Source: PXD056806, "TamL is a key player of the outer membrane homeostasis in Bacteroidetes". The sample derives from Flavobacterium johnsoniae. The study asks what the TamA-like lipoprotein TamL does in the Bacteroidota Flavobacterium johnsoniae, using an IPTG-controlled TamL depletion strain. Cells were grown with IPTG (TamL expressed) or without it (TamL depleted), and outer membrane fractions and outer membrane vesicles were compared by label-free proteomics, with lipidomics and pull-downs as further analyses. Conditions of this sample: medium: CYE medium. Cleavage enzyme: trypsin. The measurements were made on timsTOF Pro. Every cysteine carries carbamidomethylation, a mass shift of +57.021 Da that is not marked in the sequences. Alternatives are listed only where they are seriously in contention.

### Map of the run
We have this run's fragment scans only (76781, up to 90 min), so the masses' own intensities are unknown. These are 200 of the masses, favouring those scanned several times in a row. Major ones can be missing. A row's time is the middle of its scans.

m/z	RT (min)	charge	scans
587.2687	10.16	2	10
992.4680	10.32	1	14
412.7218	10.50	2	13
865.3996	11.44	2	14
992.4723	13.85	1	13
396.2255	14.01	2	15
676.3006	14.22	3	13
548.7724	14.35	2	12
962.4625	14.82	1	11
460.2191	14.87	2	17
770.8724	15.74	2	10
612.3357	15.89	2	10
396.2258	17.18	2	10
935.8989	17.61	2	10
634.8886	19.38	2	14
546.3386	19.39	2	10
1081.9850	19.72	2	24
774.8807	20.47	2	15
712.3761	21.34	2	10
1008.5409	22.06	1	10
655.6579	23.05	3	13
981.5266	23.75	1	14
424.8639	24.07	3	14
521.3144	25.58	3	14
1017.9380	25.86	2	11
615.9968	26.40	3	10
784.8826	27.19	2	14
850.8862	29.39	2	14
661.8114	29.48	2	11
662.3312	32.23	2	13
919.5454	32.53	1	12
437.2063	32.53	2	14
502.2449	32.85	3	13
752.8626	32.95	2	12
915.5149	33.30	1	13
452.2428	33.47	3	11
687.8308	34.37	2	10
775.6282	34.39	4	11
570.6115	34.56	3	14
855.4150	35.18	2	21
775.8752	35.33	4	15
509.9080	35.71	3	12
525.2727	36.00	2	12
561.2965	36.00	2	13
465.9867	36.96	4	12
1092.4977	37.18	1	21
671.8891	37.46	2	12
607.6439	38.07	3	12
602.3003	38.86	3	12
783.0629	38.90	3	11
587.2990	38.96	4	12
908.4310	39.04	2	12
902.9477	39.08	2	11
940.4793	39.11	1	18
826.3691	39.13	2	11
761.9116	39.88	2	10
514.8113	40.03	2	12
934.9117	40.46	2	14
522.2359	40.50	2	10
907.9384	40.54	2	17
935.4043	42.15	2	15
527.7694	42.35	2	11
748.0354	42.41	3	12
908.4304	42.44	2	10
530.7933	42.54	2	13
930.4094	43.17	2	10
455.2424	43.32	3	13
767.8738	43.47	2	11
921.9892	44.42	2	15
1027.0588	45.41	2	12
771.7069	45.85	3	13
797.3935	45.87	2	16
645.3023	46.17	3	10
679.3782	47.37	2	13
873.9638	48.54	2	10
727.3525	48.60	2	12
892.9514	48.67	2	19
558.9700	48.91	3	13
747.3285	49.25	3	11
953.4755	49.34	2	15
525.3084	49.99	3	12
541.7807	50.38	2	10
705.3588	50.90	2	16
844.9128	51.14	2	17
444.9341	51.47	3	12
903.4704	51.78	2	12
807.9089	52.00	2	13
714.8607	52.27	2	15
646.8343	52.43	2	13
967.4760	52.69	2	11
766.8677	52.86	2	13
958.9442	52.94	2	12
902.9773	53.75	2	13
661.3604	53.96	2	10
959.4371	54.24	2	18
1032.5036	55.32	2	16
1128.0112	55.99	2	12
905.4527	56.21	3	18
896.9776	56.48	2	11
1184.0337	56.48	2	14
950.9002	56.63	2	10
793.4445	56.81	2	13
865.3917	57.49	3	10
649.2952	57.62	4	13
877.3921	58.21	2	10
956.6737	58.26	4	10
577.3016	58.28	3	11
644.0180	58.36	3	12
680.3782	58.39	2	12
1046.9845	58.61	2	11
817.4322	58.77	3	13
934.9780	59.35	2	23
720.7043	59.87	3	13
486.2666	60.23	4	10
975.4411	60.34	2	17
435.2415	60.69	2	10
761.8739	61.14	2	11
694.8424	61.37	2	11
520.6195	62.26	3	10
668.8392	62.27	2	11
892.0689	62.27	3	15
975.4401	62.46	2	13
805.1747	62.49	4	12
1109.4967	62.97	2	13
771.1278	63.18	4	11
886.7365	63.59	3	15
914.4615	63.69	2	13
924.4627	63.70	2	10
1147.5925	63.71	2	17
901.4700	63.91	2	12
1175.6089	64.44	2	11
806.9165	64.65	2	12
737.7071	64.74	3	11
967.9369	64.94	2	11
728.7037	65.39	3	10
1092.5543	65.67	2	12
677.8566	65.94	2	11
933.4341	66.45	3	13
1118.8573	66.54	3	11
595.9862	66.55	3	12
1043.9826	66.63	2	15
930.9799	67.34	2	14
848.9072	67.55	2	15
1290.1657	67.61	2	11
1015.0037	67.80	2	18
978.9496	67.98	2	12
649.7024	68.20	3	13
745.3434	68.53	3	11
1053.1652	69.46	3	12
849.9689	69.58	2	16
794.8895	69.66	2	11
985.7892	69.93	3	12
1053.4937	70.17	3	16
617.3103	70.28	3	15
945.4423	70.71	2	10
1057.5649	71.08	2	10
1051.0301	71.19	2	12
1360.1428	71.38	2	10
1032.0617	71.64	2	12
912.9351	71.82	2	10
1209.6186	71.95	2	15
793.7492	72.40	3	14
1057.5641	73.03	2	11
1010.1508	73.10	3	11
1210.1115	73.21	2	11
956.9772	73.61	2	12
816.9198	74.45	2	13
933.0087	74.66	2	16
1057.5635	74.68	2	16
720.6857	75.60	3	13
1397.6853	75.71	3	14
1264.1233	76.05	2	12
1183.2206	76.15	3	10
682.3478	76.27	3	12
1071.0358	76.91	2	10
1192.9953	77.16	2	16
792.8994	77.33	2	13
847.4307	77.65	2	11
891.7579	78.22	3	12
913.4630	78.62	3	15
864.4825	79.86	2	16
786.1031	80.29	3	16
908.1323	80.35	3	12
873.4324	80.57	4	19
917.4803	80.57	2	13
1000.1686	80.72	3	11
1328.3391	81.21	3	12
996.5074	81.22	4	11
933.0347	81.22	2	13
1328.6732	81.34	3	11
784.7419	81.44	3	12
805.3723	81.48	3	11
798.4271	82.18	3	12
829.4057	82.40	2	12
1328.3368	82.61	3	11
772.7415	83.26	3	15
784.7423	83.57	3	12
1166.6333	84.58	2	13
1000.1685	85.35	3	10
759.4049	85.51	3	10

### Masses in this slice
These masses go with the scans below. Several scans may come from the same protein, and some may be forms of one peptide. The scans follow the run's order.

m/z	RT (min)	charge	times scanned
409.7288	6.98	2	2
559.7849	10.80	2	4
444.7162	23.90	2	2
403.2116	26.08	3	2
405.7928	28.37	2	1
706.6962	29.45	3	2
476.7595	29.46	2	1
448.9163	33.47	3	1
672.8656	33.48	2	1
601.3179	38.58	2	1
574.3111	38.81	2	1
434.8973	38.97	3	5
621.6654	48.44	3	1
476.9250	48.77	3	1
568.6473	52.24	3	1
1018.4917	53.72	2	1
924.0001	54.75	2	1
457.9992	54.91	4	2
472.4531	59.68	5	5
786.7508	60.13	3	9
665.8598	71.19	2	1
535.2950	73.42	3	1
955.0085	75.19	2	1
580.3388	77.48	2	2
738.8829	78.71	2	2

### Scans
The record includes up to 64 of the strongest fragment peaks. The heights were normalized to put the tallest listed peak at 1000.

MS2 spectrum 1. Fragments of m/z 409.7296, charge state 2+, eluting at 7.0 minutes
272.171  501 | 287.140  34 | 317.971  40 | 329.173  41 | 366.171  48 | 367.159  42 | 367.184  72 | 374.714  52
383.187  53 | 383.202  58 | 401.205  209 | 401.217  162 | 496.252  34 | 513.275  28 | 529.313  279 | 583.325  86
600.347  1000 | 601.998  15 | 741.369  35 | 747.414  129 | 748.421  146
Peak assignments: 272.171 y2, 383.202 y3-18, 401.217 y3, 529.313 y4, 583.325 y5-17, 600.347 y5, 747.414 y6
Call: AFAKEPR
Conf.: near certain, 99%
Lower-ranked matches: none
Source protein: Glycosyl hydrolase-like 10 domain-containing protein (Fjoh_4809, A5FAG6)

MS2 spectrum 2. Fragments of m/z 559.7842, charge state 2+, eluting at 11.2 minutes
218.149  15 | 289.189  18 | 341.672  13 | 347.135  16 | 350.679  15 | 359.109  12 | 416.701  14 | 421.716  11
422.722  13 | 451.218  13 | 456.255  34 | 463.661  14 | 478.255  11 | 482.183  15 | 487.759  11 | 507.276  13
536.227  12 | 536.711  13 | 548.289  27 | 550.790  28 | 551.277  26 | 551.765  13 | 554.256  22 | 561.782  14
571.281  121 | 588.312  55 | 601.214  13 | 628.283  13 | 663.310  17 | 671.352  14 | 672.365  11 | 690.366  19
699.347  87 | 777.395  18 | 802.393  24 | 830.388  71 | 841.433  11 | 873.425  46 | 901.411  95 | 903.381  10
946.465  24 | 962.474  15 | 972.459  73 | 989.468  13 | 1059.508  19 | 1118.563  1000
Peak assignments: 218.149 y2, 289.189 y3, 451.218 b8^2, 456.255 b4, 548.289 y5, 550.790 precursor-18^2, 551.277 precursor-17^2, 554.256 b5-17, 571.281 b5, 663.310 y6, 671.352 a6, 699.347 b6, 802.393 a7, 830.388 b7, 873.425 y8-18, 901.411 b8, 962.474 y9, 972.459 b9, 1118.563 precursor
Call: RAIDDQMAAK
Conf.: near certain, 99%
Lower-ranked matches: none
Source protein: DUF4136 domain-containing protein (SAMN05444388_11386, A0A1M6S526)

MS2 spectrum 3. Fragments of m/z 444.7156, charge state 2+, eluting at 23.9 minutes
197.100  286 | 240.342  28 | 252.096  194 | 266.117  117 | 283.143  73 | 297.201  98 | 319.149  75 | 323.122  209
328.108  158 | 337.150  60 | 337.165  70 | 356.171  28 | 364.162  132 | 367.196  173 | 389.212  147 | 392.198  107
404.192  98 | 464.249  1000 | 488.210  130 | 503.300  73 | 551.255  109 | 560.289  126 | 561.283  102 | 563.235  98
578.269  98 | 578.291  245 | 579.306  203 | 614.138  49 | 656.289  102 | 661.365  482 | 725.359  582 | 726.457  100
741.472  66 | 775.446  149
Peak assignments: 283.143 a2, 367.196 y3, 464.249 y4, 578.291 y5, 725.359 y6
Call: YFNPGYK
Conf.: near certain, 98%
Lower-ranked matches: none
Source protein: Glycosyl hydrolase-like 10 domain-containing protein (Fjoh_4809, A5FAG6)

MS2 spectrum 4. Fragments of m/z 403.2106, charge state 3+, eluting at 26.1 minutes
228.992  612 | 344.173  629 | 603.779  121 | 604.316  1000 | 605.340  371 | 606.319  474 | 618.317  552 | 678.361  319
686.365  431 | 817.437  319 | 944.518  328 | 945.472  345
Peak assignments: 344.173 y2-17, 604.316 b6, 686.365 y5-17, 817.437 y6, 945.472 y8
Call: VYAGNVDKWR
Conf.: very likely, 90%
Lower-ranked matches: none
Source protein: RagB/SusD domain protein (Fjoh_2044, A5FI96)

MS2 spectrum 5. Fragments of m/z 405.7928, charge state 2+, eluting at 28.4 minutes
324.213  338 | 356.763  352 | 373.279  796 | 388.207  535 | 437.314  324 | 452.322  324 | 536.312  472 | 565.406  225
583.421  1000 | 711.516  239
Peak assignments: 373.279 y3, 437.314 internal-PILL, 452.322 internal-KPIL, 583.421 y5, 711.516 y6
Call: VKPILLK
Conf.: likely, 80%
Lower-ranked matches: none
Source protein: Dihydroorotate dehydrogenase (quinone) (pyrD, A5FHT2), if the peptide is right

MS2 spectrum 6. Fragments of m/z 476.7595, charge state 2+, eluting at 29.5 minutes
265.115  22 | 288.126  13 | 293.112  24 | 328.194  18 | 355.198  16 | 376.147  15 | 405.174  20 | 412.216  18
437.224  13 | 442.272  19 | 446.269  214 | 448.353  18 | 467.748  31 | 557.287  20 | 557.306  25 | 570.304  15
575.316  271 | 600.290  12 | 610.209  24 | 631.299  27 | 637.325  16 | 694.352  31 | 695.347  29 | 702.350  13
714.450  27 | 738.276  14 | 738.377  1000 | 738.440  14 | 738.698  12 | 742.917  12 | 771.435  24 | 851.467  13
Peak assignments: 293.112 internal-YE, 328.194 y3-17, 446.269 y4, 467.748 precursor-18^2, 557.306 y5-18, 575.316 y5, 738.377 y6, 851.467 y7
Call: TLYETGIR
Conf.: near certain, 99%
Lower-ranked matches: none
Source protein: RagB/SusD domain protein (Fjoh_2044, A5FI96)

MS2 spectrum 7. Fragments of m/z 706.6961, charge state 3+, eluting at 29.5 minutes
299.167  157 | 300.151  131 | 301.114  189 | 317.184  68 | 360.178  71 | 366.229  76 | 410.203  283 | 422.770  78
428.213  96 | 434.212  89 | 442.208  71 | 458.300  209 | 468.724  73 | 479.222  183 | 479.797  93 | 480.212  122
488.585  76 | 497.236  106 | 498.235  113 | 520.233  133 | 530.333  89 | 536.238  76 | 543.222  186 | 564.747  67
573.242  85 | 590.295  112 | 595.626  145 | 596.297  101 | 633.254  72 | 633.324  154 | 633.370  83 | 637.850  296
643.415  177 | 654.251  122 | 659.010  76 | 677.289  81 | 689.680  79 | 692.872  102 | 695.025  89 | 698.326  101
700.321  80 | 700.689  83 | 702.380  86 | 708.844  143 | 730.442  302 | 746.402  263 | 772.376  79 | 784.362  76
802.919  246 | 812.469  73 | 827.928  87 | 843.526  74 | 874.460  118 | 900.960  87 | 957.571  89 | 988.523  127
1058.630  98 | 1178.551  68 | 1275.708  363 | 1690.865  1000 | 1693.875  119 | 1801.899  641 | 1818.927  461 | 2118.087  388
Peak assignments: 300.151 b3, 410.203 b4-18, 428.213 b4, 458.300 y4, 497.236 b5-18, 637.850 y13^2, 643.415 y6, 692.872 y14-18^2, 700.689 precursor-18^3, 730.442 y7, 843.526 y8, 900.960 y18-18^2, 957.571 y10, 1058.630 y11, 1690.865 y17, 1801.899 y18-17, 1818.927 y18
Call: EGLQSSNQSETGGLSGKPLTK
Conf.: very likely, 90%
Lower-ranked matches: none
Source protein: Dihydroorotate dehydrogenase (quinone) (pyrD, A5FHT2)

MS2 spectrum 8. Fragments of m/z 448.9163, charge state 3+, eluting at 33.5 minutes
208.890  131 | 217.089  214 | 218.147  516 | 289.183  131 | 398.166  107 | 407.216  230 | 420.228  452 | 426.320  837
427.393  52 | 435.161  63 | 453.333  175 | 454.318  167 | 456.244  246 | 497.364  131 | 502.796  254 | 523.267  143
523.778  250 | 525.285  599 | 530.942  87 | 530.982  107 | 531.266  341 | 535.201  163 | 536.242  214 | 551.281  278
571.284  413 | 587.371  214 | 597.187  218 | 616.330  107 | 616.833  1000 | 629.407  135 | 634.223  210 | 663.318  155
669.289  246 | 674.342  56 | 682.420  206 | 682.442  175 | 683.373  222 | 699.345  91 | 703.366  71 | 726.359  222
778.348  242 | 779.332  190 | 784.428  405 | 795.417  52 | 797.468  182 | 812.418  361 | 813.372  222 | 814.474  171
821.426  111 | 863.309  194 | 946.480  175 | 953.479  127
Compared with scan 2, this peptide measures about 226.17 Da heavier. Recurring here: that scan's y2, y3 and y6. Shifted by that mass: scan 2's b4 to 682.420 (b6 here).
Peak assignments: 218.147 y2, 289.183 y3, 420.228 y4, 426.320 a4, 454.318 b4, 531.266 y5-17, 551.281 y10-17^2, 616.330 y11^2, 663.318 y6, 682.420 b6, 778.348 y7
Call: ILRAIDDQMAAK
Conf.: near certain, 99%
Lower-ranked matches: none
Source protein: DUF4136 domain-containing protein (SAMN05444388_11386, A0A1M6S526)

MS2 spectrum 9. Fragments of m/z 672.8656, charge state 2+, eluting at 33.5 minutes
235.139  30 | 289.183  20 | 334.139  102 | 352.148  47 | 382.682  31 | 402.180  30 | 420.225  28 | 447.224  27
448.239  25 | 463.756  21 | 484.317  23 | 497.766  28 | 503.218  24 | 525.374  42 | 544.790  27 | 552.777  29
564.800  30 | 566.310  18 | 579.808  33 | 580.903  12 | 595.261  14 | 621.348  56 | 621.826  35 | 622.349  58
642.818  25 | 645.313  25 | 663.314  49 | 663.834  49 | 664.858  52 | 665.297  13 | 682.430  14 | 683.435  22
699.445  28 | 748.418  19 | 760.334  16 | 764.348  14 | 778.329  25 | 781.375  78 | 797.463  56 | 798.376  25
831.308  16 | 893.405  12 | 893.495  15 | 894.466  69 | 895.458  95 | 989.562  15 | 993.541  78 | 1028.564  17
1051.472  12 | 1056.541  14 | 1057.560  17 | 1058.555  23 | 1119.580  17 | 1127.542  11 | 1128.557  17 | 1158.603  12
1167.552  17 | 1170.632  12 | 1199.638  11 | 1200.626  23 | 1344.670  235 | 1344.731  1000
Same neutral mass as scan 8, in a different charge state and at about the same time. Recurring here: that scan's b6, y3, y4 and y6.
Peak assignments: 289.183 y3, 420.225 y4, 645.313 y6-18, 663.314 y6, 682.430 b6, 760.334 y7-18, 778.329 y7, 797.463 b7, 1056.541 b9
Call: ILRAIDDQMAAK
Conf.: very likely, 90%
Lower-ranked matches: none
Source protein: DUF4136 domain-containing protein (SAMN05444388_11386, A0A1M6S526)

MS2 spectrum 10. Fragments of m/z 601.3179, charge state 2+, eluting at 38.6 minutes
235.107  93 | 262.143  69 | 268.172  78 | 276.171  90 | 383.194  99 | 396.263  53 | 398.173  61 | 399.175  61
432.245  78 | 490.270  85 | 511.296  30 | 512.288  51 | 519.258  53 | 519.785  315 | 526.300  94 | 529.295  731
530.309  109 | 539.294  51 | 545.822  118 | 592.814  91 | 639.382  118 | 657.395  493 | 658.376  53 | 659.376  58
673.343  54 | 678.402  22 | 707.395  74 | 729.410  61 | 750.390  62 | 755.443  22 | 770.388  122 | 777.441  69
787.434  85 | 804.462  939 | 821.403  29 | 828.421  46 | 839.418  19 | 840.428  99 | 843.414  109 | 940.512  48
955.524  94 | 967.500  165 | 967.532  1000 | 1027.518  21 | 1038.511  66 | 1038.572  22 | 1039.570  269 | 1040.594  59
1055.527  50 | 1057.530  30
Peak assignments: 235.107 b2, 262.143 y2, 276.171 internal-FK, 383.194 internal-PGID, 396.263 internal-KPGI, 398.173 b3, 432.245 y4, 511.296 y5-18, 519.258 b9-18^2, 519.785 y9^2, 529.295 y5, 592.814 precursor-17^2, 639.382 y6-18, 657.395 y6, 673.343 b5, 770.388 b6, 787.434 y7-17, 804.462 y7, 967.532 y8, 1038.511 b9-17, 1038.572 y9, 1055.527 b9
Call: YAYFKPGIDK
Conf.: near certain, 99%
Lower-ranked matches: none
Source protein: DUF4136 domain-containing protein (SAMN05444388_11386, A0A1M6S526)

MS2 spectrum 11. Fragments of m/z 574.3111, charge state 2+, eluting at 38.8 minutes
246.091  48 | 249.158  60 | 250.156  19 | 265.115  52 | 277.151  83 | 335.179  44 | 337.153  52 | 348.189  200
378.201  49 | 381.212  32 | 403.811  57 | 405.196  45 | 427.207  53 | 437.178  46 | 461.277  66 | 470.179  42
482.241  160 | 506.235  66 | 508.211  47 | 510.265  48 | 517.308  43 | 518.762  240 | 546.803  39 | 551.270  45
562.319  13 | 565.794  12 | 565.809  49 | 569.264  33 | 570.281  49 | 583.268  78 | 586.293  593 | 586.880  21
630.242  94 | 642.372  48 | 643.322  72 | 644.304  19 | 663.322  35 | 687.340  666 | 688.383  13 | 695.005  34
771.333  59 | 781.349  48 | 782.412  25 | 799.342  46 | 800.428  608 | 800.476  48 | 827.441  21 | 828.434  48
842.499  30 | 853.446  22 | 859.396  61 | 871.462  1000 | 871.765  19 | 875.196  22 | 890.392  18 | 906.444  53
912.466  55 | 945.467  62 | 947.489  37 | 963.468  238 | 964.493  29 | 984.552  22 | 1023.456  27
Peak assignments: 249.158 a2, 277.151 b2, 348.189 b3, 461.277 b4, 562.319 b5, 565.794 precursor-17^2, 569.264 y5-17, 586.293 y5, 687.340 y6, 782.412 y7-18, 800.428 y7, 853.446 y8-18, 871.462 y8, 984.552 y9
Call: YIALTPEANR
Conf.: near certain, 99%
Lower-ranked matches: none
Source protein: Glycosyl hydrolase-like 10 domain-containing protein (Fjoh_4809, A5FAG6)

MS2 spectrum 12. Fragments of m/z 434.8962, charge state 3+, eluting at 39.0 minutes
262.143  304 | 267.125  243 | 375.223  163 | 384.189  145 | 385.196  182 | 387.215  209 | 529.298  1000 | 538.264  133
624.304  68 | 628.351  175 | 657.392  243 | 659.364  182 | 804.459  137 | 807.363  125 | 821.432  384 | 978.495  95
Against scan 10, the neutral mass is about 101.05 Da heavier. Shared peaks include scan 10's y2, y5, y6 and y7.
Peak assignments: 262.143 y2, 375.223 y3, 529.298 y5, 657.392 y6, 804.459 y7
Call: TYAYFKPGIDK
Conf.: near certain, 99%
Lower-ranked matches: none
Source protein: DUF4136 domain-containing protein (SAMN05444388_11386, A0A1M6S526)

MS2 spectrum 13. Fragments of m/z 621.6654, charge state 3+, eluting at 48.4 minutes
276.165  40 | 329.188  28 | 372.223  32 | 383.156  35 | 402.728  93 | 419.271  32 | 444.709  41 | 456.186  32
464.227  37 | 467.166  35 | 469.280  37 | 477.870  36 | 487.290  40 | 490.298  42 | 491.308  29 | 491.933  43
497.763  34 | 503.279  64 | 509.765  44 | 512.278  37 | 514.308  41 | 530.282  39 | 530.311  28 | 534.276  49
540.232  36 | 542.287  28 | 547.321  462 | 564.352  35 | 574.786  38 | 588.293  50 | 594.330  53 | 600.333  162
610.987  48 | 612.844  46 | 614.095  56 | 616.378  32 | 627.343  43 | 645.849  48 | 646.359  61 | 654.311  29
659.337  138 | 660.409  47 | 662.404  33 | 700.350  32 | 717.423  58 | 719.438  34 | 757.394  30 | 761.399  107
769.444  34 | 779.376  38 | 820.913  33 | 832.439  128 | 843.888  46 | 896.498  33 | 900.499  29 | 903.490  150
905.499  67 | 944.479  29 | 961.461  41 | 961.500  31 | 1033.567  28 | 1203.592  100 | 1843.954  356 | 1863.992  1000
Peak assignments: 276.165 y2, 372.223 y3-17, 469.280 b4-64, 490.298 y4, 547.321 y5, 600.333 precursor-64^3, 646.359 b5, 660.409 y6, 717.423 y7, 832.439 b6, 896.498 b7-64, 903.490 y9, 1203.592 b10
Call: KKEM[Oxidation]IWQGEGIGTLTR
Conf.: likely, 70%
Lower-ranked matches: KKEM[Oxidation]IWQGEGLGTLTR, long shot, 25%
The I/L forms fit the peaks equally well.
Source protein: DUF4136 domain-containing protein (SAMN05444388_11386, A0A1M6S526)

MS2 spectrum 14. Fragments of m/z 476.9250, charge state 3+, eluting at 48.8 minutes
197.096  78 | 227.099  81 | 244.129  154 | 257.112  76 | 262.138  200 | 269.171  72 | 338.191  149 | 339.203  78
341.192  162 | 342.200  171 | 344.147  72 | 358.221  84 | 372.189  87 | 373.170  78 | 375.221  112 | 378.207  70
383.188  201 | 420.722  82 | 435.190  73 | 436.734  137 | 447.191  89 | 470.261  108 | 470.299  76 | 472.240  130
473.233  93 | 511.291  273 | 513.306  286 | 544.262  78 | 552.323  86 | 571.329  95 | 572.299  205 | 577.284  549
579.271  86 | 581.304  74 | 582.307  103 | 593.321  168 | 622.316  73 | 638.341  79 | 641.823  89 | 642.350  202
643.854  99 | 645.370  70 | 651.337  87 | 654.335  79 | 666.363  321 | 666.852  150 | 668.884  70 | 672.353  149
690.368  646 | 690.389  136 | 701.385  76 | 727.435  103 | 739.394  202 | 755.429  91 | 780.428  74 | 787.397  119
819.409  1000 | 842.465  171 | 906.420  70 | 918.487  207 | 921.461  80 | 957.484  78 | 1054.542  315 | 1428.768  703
Peak assignments: 244.129 y2-18, 262.138 y2, 342.200 internal-VEI, 344.147 internal-DLD, 375.221 y3, 383.188 b4, 470.261 b9^2, 470.299 internal-KVEI, 472.240 y4-18, 473.233 y4-17, 511.291 b5, 572.299 y10-18^2, 577.284 y5, 581.304 y10^2, 593.321 b6-17, 641.823 b12^2, 666.363 y12^2, 672.353 y6-18, 690.368 y6, 739.394 b7, 819.409 y7, 918.487 y8, 1054.542 b10, 1428.768 precursor
Call: PGIDKVEISDLDK
Conf.: near certain, 99%
Lower-ranked matches: none
Source protein: DUF4136 domain-containing protein (SAMN05444388_11386, A0A1M6S526)

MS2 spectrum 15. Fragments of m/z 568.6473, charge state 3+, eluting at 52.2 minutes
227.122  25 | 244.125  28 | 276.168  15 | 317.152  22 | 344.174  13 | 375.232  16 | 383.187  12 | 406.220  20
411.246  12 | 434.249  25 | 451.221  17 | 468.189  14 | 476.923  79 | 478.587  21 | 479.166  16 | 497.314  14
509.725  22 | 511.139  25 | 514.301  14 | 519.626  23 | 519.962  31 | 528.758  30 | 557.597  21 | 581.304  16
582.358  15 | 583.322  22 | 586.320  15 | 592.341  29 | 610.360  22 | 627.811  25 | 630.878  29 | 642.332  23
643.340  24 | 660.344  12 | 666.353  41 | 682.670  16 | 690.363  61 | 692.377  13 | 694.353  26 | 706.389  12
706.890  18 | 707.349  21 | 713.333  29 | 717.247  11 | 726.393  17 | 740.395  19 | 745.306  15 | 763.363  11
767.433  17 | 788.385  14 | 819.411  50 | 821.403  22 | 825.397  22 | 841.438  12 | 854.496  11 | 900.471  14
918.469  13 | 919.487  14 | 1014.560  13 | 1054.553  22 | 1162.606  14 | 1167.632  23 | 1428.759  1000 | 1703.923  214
Relative to scan 14, this peptide measures about 275.17 Da heavier. Shared peaks include scan 14's y6, y7, y8, y10^2 and y12^2. Shifted by that mass: that scan's b7 to 1014.560 (b9 here).
Peak assignments: 244.125 y2-18, 276.168 b2, 434.249 b8-18^2, 451.221 y8-17^2, 476.923 y13^3, 581.304 y10^2, 666.353 y12^2, 690.363 y6, 819.411 y7, 900.471 y8-18, 918.469 y8, 1014.560 b9, 1428.759 y13, 1703.923 precursor
Call: FKPGIDKVEISDLDK
Conf.: very likely, 90%
Lower-ranked matches: none
Source protein: DUF4136 domain-containing protein (SAMN05444388_11386, A0A1M6S526)

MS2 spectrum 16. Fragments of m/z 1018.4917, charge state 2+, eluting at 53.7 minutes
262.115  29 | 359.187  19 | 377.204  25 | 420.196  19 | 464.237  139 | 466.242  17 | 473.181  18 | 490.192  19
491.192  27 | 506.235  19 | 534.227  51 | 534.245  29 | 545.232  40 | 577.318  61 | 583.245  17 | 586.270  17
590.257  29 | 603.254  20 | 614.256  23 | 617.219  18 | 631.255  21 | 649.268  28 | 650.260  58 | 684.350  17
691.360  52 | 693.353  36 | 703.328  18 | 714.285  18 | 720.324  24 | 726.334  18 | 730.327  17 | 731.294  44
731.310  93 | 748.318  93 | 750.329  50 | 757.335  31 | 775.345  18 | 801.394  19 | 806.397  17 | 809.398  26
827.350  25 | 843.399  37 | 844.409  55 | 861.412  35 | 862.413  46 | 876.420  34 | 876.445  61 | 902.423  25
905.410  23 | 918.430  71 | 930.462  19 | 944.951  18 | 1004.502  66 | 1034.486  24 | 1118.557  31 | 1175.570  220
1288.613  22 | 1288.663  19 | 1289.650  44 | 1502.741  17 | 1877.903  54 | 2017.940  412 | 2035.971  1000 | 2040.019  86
Peak assignments: 359.187 y3-18, 377.204 y3, 420.196 b4, 464.237 y4, 491.192 internal-FNND, 506.235 a5, 534.227 b5, 577.318 y5, 631.255 b6-18, 649.268 b6, 691.360 y6, 730.327 b7-18, 731.294 b7-17, 748.318 b7, 843.399 b8-18, 861.412 b8, 876.445 y8, 918.430 b9, 930.462 y9-17, 1004.502 y10, 1118.557 y11, 1175.570 y12, 1288.663 y13, 1502.741 y15, 1877.903 y18, 2035.971 precursor
Call: SAFNNDVLGNGAANNLSETK
Conf.: near certain, 99%
Lower-ranked matches: none
Source protein: RagB/SusD domain protein (Fjoh_2044, A5FI96)

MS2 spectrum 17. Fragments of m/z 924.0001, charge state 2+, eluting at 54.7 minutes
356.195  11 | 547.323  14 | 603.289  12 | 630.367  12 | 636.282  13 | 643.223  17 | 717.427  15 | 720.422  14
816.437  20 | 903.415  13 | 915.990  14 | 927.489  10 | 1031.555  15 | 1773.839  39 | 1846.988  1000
Peak assignments: 547.323 y5, 630.367 b5, 717.427 y7, 816.437 b6, 927.489 b7-17, 1031.555 y10, 1846.988 precursor
Call: KKEMIWQGEGIGTLTR
Conf.: likely, 65%
Lower-ranked matches: KKEMIWQGEGLGTLTR, long shot, 25%
The I/L forms fit the peaks equally well.
Source protein: DUF4136 domain-containing protein (SAMN05444388_11386, A0A1M6S526)

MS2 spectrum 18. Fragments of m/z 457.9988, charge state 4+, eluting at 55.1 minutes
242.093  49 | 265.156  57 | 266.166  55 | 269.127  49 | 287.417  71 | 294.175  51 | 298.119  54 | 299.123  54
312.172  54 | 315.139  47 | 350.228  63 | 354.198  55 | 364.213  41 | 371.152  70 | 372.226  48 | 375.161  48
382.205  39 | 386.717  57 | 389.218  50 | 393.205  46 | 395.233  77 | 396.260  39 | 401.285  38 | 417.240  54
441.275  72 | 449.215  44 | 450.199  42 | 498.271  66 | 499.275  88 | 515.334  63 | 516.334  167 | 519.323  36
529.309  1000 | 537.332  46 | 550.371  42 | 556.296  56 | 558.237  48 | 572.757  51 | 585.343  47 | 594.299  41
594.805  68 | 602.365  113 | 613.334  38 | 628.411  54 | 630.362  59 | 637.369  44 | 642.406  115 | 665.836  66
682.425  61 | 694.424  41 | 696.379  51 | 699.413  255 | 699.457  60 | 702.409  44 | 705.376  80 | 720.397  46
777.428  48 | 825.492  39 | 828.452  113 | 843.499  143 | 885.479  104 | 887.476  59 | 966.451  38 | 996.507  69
Peak assignments: 265.156 y5^2, 372.226 y3-17, 498.271 y10-18^2, 499.275 b4-18, 529.309 y5, 594.299 b10^2, 602.365 a5, 613.334 b5-17, 630.362 b5, 642.406 y6, 699.413 y7, 828.452 y8, 885.479 y9, 996.507 y10-17
Call: KKEMIWQGEGLGT[Dehydrated]LTR
Conf.: long shot, 20%
Lower-ranked matches: KKEMIWQGEGLGTLT[Dehydrated]R, long shot, 10%; KKEMIWQGEGIGTLT[Dehydrated]R, long shot, 10%
Source protein: DUF4136 domain-containing protein (SAMN05444388_11386, A0A1M6S526), if the peptide is right

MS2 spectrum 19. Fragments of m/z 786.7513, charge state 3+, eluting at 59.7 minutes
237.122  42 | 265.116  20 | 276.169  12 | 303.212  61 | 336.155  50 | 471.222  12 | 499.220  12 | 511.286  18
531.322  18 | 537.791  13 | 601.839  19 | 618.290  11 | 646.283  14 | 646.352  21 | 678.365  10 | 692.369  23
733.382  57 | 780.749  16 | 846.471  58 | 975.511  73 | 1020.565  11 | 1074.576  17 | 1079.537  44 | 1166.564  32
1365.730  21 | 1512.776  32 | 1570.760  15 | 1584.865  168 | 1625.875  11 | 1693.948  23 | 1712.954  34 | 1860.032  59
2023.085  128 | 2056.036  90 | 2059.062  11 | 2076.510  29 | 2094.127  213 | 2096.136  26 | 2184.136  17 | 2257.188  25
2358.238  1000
Relative to scan 12, the neutral mass is about 1055.57 Da heavier. Moved by the same mass: that scan's y5 to 1584.865 (y14 here), y6 to 1712.954 (y15 here), y7 to 1860.032 (y16 here).
Peak assignments: 237.122 a2, 265.116 b2, 276.169 internal-FK, 303.212 y2, 336.155 b3, 471.222 a4, 499.220 b4, 511.286 internal-PGIDK, 531.322 y4, 537.791 y9^2, 601.839 y10^2, 618.290 a5, 646.283 b5, 646.352 y5, 692.369 b12^2, 733.382 y6, 780.749 precursor-18^3, 846.471 y7, 975.511 y8, 1074.576 y9, 1365.730 b12-18, 1512.776 b13, 1584.865 y14, 1625.875 b14, 1712.954 y15, 1860.032 y16, 2023.085 y17, 2056.036 b18, 2094.127 y18, 2184.136 b19, 2257.188 y19, 2358.238 precursor
Call: TYAYFKPGIDKVEISDLDKR
Conf.: near certain, 99%
Lower-ranked matches: none
Source protein: DUF4136 domain-containing protein (SAMN05444388_11386, A0A1M6S526)

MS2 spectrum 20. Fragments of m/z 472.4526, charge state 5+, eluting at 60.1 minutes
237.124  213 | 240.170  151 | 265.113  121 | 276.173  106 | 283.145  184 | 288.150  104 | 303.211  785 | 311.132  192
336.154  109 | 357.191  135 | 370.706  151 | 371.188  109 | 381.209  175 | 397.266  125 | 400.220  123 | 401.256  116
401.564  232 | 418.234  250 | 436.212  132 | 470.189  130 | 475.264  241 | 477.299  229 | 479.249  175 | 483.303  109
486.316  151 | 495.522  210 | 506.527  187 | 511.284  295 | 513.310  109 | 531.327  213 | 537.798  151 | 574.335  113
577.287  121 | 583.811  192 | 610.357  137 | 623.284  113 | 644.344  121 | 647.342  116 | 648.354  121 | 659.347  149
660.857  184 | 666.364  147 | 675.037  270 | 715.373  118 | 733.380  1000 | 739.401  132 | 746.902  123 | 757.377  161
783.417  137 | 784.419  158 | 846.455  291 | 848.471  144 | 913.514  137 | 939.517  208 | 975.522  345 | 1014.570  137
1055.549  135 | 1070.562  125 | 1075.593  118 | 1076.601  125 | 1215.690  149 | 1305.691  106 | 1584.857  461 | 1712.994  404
Same neutral mass as scan 19, at another charge and at about the same time. Shared peaks include that scan's b3, y2, y4, y6, y7, y8, y9^2 and y14.
Peak assignments: 237.124 a2, 303.211 y2, 336.154 b3, 401.564 y10^3, 418.234 y3, 479.249 y8-18^2, 511.284 internal-PGIDK, 513.310 y4-18, 531.327 y4, 537.798 y9^2, 610.357 internal-PGIDKV, 659.347 y11^2, 675.037 y17^3, 715.373 y6-18, 733.380 y6, 784.419 y14-17^2, 846.455 y7, 848.471 y15-17^2, 975.522 y8, 1584.857 y14
Call: TYAYFKPGIDKVEISDLDKR
Conf.: near certain, 99%
Lower-ranked matches: none
Source protein: DUF4136 domain-containing protein (SAMN05444388_11386, A0A1M6S526)

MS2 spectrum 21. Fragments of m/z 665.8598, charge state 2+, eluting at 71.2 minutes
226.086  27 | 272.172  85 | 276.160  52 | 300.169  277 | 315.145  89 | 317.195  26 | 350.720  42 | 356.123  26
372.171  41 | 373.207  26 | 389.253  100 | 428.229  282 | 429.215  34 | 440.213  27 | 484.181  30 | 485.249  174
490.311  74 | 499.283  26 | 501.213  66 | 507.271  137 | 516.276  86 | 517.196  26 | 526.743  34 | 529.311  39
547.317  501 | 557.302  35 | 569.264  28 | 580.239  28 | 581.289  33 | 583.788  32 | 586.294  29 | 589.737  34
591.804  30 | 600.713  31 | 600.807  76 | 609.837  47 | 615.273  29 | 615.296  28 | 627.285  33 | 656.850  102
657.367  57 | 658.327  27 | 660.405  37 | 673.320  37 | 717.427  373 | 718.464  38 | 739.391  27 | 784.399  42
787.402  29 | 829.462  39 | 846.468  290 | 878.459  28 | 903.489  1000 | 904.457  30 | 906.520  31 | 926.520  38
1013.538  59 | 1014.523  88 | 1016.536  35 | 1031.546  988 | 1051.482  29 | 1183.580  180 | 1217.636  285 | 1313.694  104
Peak assignments: 272.172 a2, 300.169 b2, 315.145 internal-WQ, 373.207 internal-GTLT, 389.253 y3, 428.229 b3, 485.249 b4, 501.213 internal-WQGE, 507.271 y10-18^2, 516.276 y10^2, 529.311 y5-18, 547.317 y5, 600.807 y11-17^2, 656.850 precursor-18^2, 660.405 y6, 717.427 y7, 784.399 b7, 846.468 y8, 903.489 y9, 1013.538 y10-18, 1014.523 y10-17, 1031.546 y10, 1217.636 y11
Call: IWQGEGLGTLTR
Conf.: toss-up, 50%
Lower-ranked matches: IWQGEGIGTLTR, toss-up, 50%
The I/L forms fit the peaks equally well.
Source protein: DUF4136 domain-containing protein (SAMN05444388_11386, A0A1M6S526)

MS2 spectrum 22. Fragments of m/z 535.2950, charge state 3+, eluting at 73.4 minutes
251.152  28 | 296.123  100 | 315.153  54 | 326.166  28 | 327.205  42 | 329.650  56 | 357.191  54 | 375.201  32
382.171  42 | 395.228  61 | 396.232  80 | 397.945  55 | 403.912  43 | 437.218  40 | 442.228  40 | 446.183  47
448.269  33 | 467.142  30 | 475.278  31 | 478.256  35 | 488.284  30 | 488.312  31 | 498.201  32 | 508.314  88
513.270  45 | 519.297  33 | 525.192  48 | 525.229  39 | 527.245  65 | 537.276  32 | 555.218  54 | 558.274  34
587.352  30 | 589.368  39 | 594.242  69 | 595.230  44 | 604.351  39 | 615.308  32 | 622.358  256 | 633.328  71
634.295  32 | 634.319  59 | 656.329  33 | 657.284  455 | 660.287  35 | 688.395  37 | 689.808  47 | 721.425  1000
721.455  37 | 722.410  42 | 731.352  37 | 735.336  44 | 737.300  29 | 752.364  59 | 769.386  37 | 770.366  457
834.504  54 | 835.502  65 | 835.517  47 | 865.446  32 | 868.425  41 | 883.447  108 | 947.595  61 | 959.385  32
Peak assignments: 327.205 internal-LVN, 375.201 internal-NIF, 395.228 y3, 442.228 b8^2, 508.314 y4, 525.229 b5-17, 604.351 y5-18, 622.358 y5, 657.284 b6, 721.425 y6, 752.364 b7-18, 770.366 b7, 834.504 y7, 865.446 b8-18, 883.447 b8, 947.595 y8
Call: KSDNPDLLVNIFTK
Conf.: very likely, 90%
Lower-ranked matches: none
Source protein: DUF4136 domain-containing protein (SAMN05444388_11386, A0A1M6S526)

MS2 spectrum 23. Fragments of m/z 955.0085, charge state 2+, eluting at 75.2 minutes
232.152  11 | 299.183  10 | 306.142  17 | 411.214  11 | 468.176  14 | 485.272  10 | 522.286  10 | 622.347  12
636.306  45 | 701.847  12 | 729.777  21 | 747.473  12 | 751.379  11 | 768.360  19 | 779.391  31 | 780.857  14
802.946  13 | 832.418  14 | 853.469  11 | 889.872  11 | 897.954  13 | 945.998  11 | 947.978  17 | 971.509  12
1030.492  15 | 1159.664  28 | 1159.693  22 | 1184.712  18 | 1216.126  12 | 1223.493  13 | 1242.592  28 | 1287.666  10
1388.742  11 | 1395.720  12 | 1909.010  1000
Peak assignments: 306.142 b3, 622.347 y5, 636.306 b6, 945.998 precursor-18^2, 1159.664 y10, 1287.666 b12, 1388.742 y12, 1909.010 precursor
Call: GFTKSDNPDLLVNIFTK
Conf.: very likely, 90%
Lower-ranked matches: none
Source protein: DUF4136 domain-containing protein (SAMN05444388_11386, A0A1M6S526)

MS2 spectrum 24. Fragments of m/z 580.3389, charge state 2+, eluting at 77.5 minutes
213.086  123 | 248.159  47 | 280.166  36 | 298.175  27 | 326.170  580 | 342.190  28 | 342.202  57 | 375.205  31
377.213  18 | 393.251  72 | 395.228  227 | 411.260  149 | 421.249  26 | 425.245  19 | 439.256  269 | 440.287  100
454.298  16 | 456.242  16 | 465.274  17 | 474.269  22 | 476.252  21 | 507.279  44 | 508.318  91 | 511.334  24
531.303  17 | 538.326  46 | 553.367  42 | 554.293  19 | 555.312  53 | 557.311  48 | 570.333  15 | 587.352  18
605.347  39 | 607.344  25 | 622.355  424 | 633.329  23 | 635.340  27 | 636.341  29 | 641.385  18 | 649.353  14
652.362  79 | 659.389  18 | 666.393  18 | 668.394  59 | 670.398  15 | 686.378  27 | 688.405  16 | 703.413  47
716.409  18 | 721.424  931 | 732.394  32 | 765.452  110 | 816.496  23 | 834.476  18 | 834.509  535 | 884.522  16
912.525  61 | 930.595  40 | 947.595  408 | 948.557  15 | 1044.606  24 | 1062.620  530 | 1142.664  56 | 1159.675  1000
Against scan 22, this peptide measures about 444.20 Da lighter. The peaks in common include scan 22's y3, y4, y5, y6, y7 and y8. Moved by the same mass: that scan's b6 to 213.086 (b2 here), b7 to 326.170 (b3 here), b8 to 439.256 (b4 here).
Peak assignments: 213.086 b2, 248.159 y2, 298.175 a3, 326.170 b3, 342.202 internal-DLL, 375.205 internal-NIF, 377.213 y3-18, 395.228 y3, 411.260 a4, 421.249 b4-18, 439.256 b4, 440.287 internal-LLVN, 474.269 internal-VNIF, 476.252 internal-NIFT, 508.318 y4, 538.326 b5, 622.355 y5, 635.340 b6-17, 652.362 b6, 703.413 y6-18, 721.424 y6, 765.452 b7, 816.496 y7-18, 834.509 y7, 884.522 a8, 912.525 b8, 947.595 y8, 1044.606 y9-18, 1062.620 y9, 1159.675 precursor
Call: PDLLVNIFTK
Conf.: near certain, 99%
Lower-ranked matches: none
Source protein: DUF4136 domain-containing protein (SAMN05444388_11386, A0A1M6S526)

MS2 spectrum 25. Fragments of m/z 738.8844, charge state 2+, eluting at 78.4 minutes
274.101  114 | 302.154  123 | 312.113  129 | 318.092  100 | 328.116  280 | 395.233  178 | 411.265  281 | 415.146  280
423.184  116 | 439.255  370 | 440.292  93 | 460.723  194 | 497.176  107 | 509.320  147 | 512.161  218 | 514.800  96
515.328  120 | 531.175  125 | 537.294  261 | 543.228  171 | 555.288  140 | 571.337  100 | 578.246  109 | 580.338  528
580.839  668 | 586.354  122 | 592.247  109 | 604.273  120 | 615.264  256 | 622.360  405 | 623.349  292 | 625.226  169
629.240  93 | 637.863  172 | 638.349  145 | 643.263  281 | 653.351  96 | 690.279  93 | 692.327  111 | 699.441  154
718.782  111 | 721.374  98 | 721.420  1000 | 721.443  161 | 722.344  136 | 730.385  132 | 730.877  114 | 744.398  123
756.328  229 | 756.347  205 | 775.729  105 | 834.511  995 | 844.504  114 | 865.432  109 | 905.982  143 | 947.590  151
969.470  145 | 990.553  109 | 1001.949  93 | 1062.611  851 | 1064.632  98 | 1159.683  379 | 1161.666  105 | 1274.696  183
Against scan 22, this peptide measures about 127.11 Da lighter. Recurring here: scan 22's y3, y5, y6, y7 and y8. Shifted by that mass: that scan's b7 to 643.263 (b6 here), b8 to 756.347 (b7 here).
Peak assignments: 318.092 b3, 328.116 internal-DN[Deamidated]P, 395.233 y3, 415.146 b4, 439.255 internal-PDLL, 512.161 b5-18, 571.337 y10-18^2, 580.338 y10^2, 580.839 y10^2+i, 615.264 a6, 622.360 y5, 637.863 y11^2, 643.263 b6, 721.420 y6, 756.347 b7, 834.511 y7, 947.590 y8, 969.470 b9, 1062.611 y9, 1159.683 y10, 1274.696 y11
Call: SDN[Deamidated]PDLLVNIFTK
Conf.: near certain, 98%
Lower-ranked matches: none
Source protein: DUF4136 domain-containing protein (SAMN05444388_11386, A0A1M6S526)

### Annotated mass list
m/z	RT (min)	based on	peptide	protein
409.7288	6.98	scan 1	AFAKEPR	Glycosyl hydrolase-like 10 domain-containing protein (A5FAG6)
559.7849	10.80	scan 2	RAIDDQMAAK	DUF4136 domain-containing protein (A0A1M6S526)
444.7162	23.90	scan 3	YFNPGYK	Glycosyl hydrolase-like 10 domain-containing protein (A5FAG6)
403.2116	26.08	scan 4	VYAGNVDKWR	RagB/SusD domain protein (A5FI96)
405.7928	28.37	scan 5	VKPILLK (uncertain)	pyrD, if the peptide is right
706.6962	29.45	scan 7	EGLQSSNQSETGGLSGKPLTK	pyrD
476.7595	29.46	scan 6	TLYETGIR	RagB/SusD domain protein (A5FI96)
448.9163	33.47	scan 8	ILRAIDDQMAAK	DUF4136 domain-containing protein (A0A1M6S526)
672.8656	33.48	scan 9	ILRAIDDQMAAK	DUF4136 domain-containing protein (A0A1M6S526)
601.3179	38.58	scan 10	YAYFKPGIDK	DUF4136 domain-containing protein (A0A1M6S526)
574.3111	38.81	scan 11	YIALTPEANR	Glycosyl hydrolase-like 10 domain-containing protein (A5FAG6)
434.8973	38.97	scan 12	TYAYFKPGIDK	DUF4136 domain-containing protein (A0A1M6S526)
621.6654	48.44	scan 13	KKEM[Oxidation]IWQGEGIGTLTR (I or L uncertain)	DUF4136 domain-containing protein (A0A1M6S526)
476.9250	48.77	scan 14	PGIDKVEISDLDK	DUF4136 domain-containing protein (A0A1M6S526)
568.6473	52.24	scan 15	FKPGIDKVEISDLDK	DUF4136 domain-containing protein (A0A1M6S526)
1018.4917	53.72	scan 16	SAFNNDVLGNGAANNLSETK	RagB/SusD domain protein (A5FI96)
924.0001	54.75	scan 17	KKEMIWQGEGIGTLTR (I or L uncertain)	DUF4136 domain-containing protein (A0A1M6S526)
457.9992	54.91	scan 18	KKEMIWQGEGLGT[Dehydrated]LTR (only a guess)	DUF4136 domain-containing protein (A0A1M6S526), if the peptide is right
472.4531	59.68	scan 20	TYAYFKPGIDKVEISDLDKR	DUF4136 domain-containing protein (A0A1M6S526)
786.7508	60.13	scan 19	TYAYFKPGIDKVEISDLDKR	DUF4136 domain-containing protein (A0A1M6S526)
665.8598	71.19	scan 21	IWQGEGLGTLTR (I or L uncertain)	DUF4136 domain-containing protein (A0A1M6S526)
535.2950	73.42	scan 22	KSDNPDLLVNIFTK	DUF4136 domain-containing protein (A0A1M6S526)
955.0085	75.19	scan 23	GFTKSDNPDLLVNIFTK	DUF4136 domain-containing protein (A0A1M6S526)
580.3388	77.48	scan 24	PDLLVNIFTK	DUF4136 domain-containing protein (A0A1M6S526)
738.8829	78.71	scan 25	SDN[Deamidated]PDLLVNIFTK	DUF4136 domain-containing protein (A0A1M6S526)

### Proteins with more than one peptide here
- Scans 1, 3 and 11: 3 peptides of Glycosyl hydrolase-like 10 domain-containing protein (Fjoh_4809, A5FAG6). These scans cover residues 159-165, 208-214 and 390-399 of its 493 residues.
- Scans 2, 8, 9, 10, 12, 13, 14, 15, 17, 19, 20, 21, 22, 23, 24 and 25: 13 peptides of DUF4136 domain-containing protein (SAMN05444388_11386, A0A1M6S526). These scans cover residues 38-57, 59-87 and 138-153 of its 178 residues. Scan 18 may belong here too.
- Scans 4, 6 and 16: 3 peptides of RagB/SusD domain protein (Fjoh_2044, A5FI96). These scans cover residues 208-217, 332-351 and 381-388 of its 532 residues.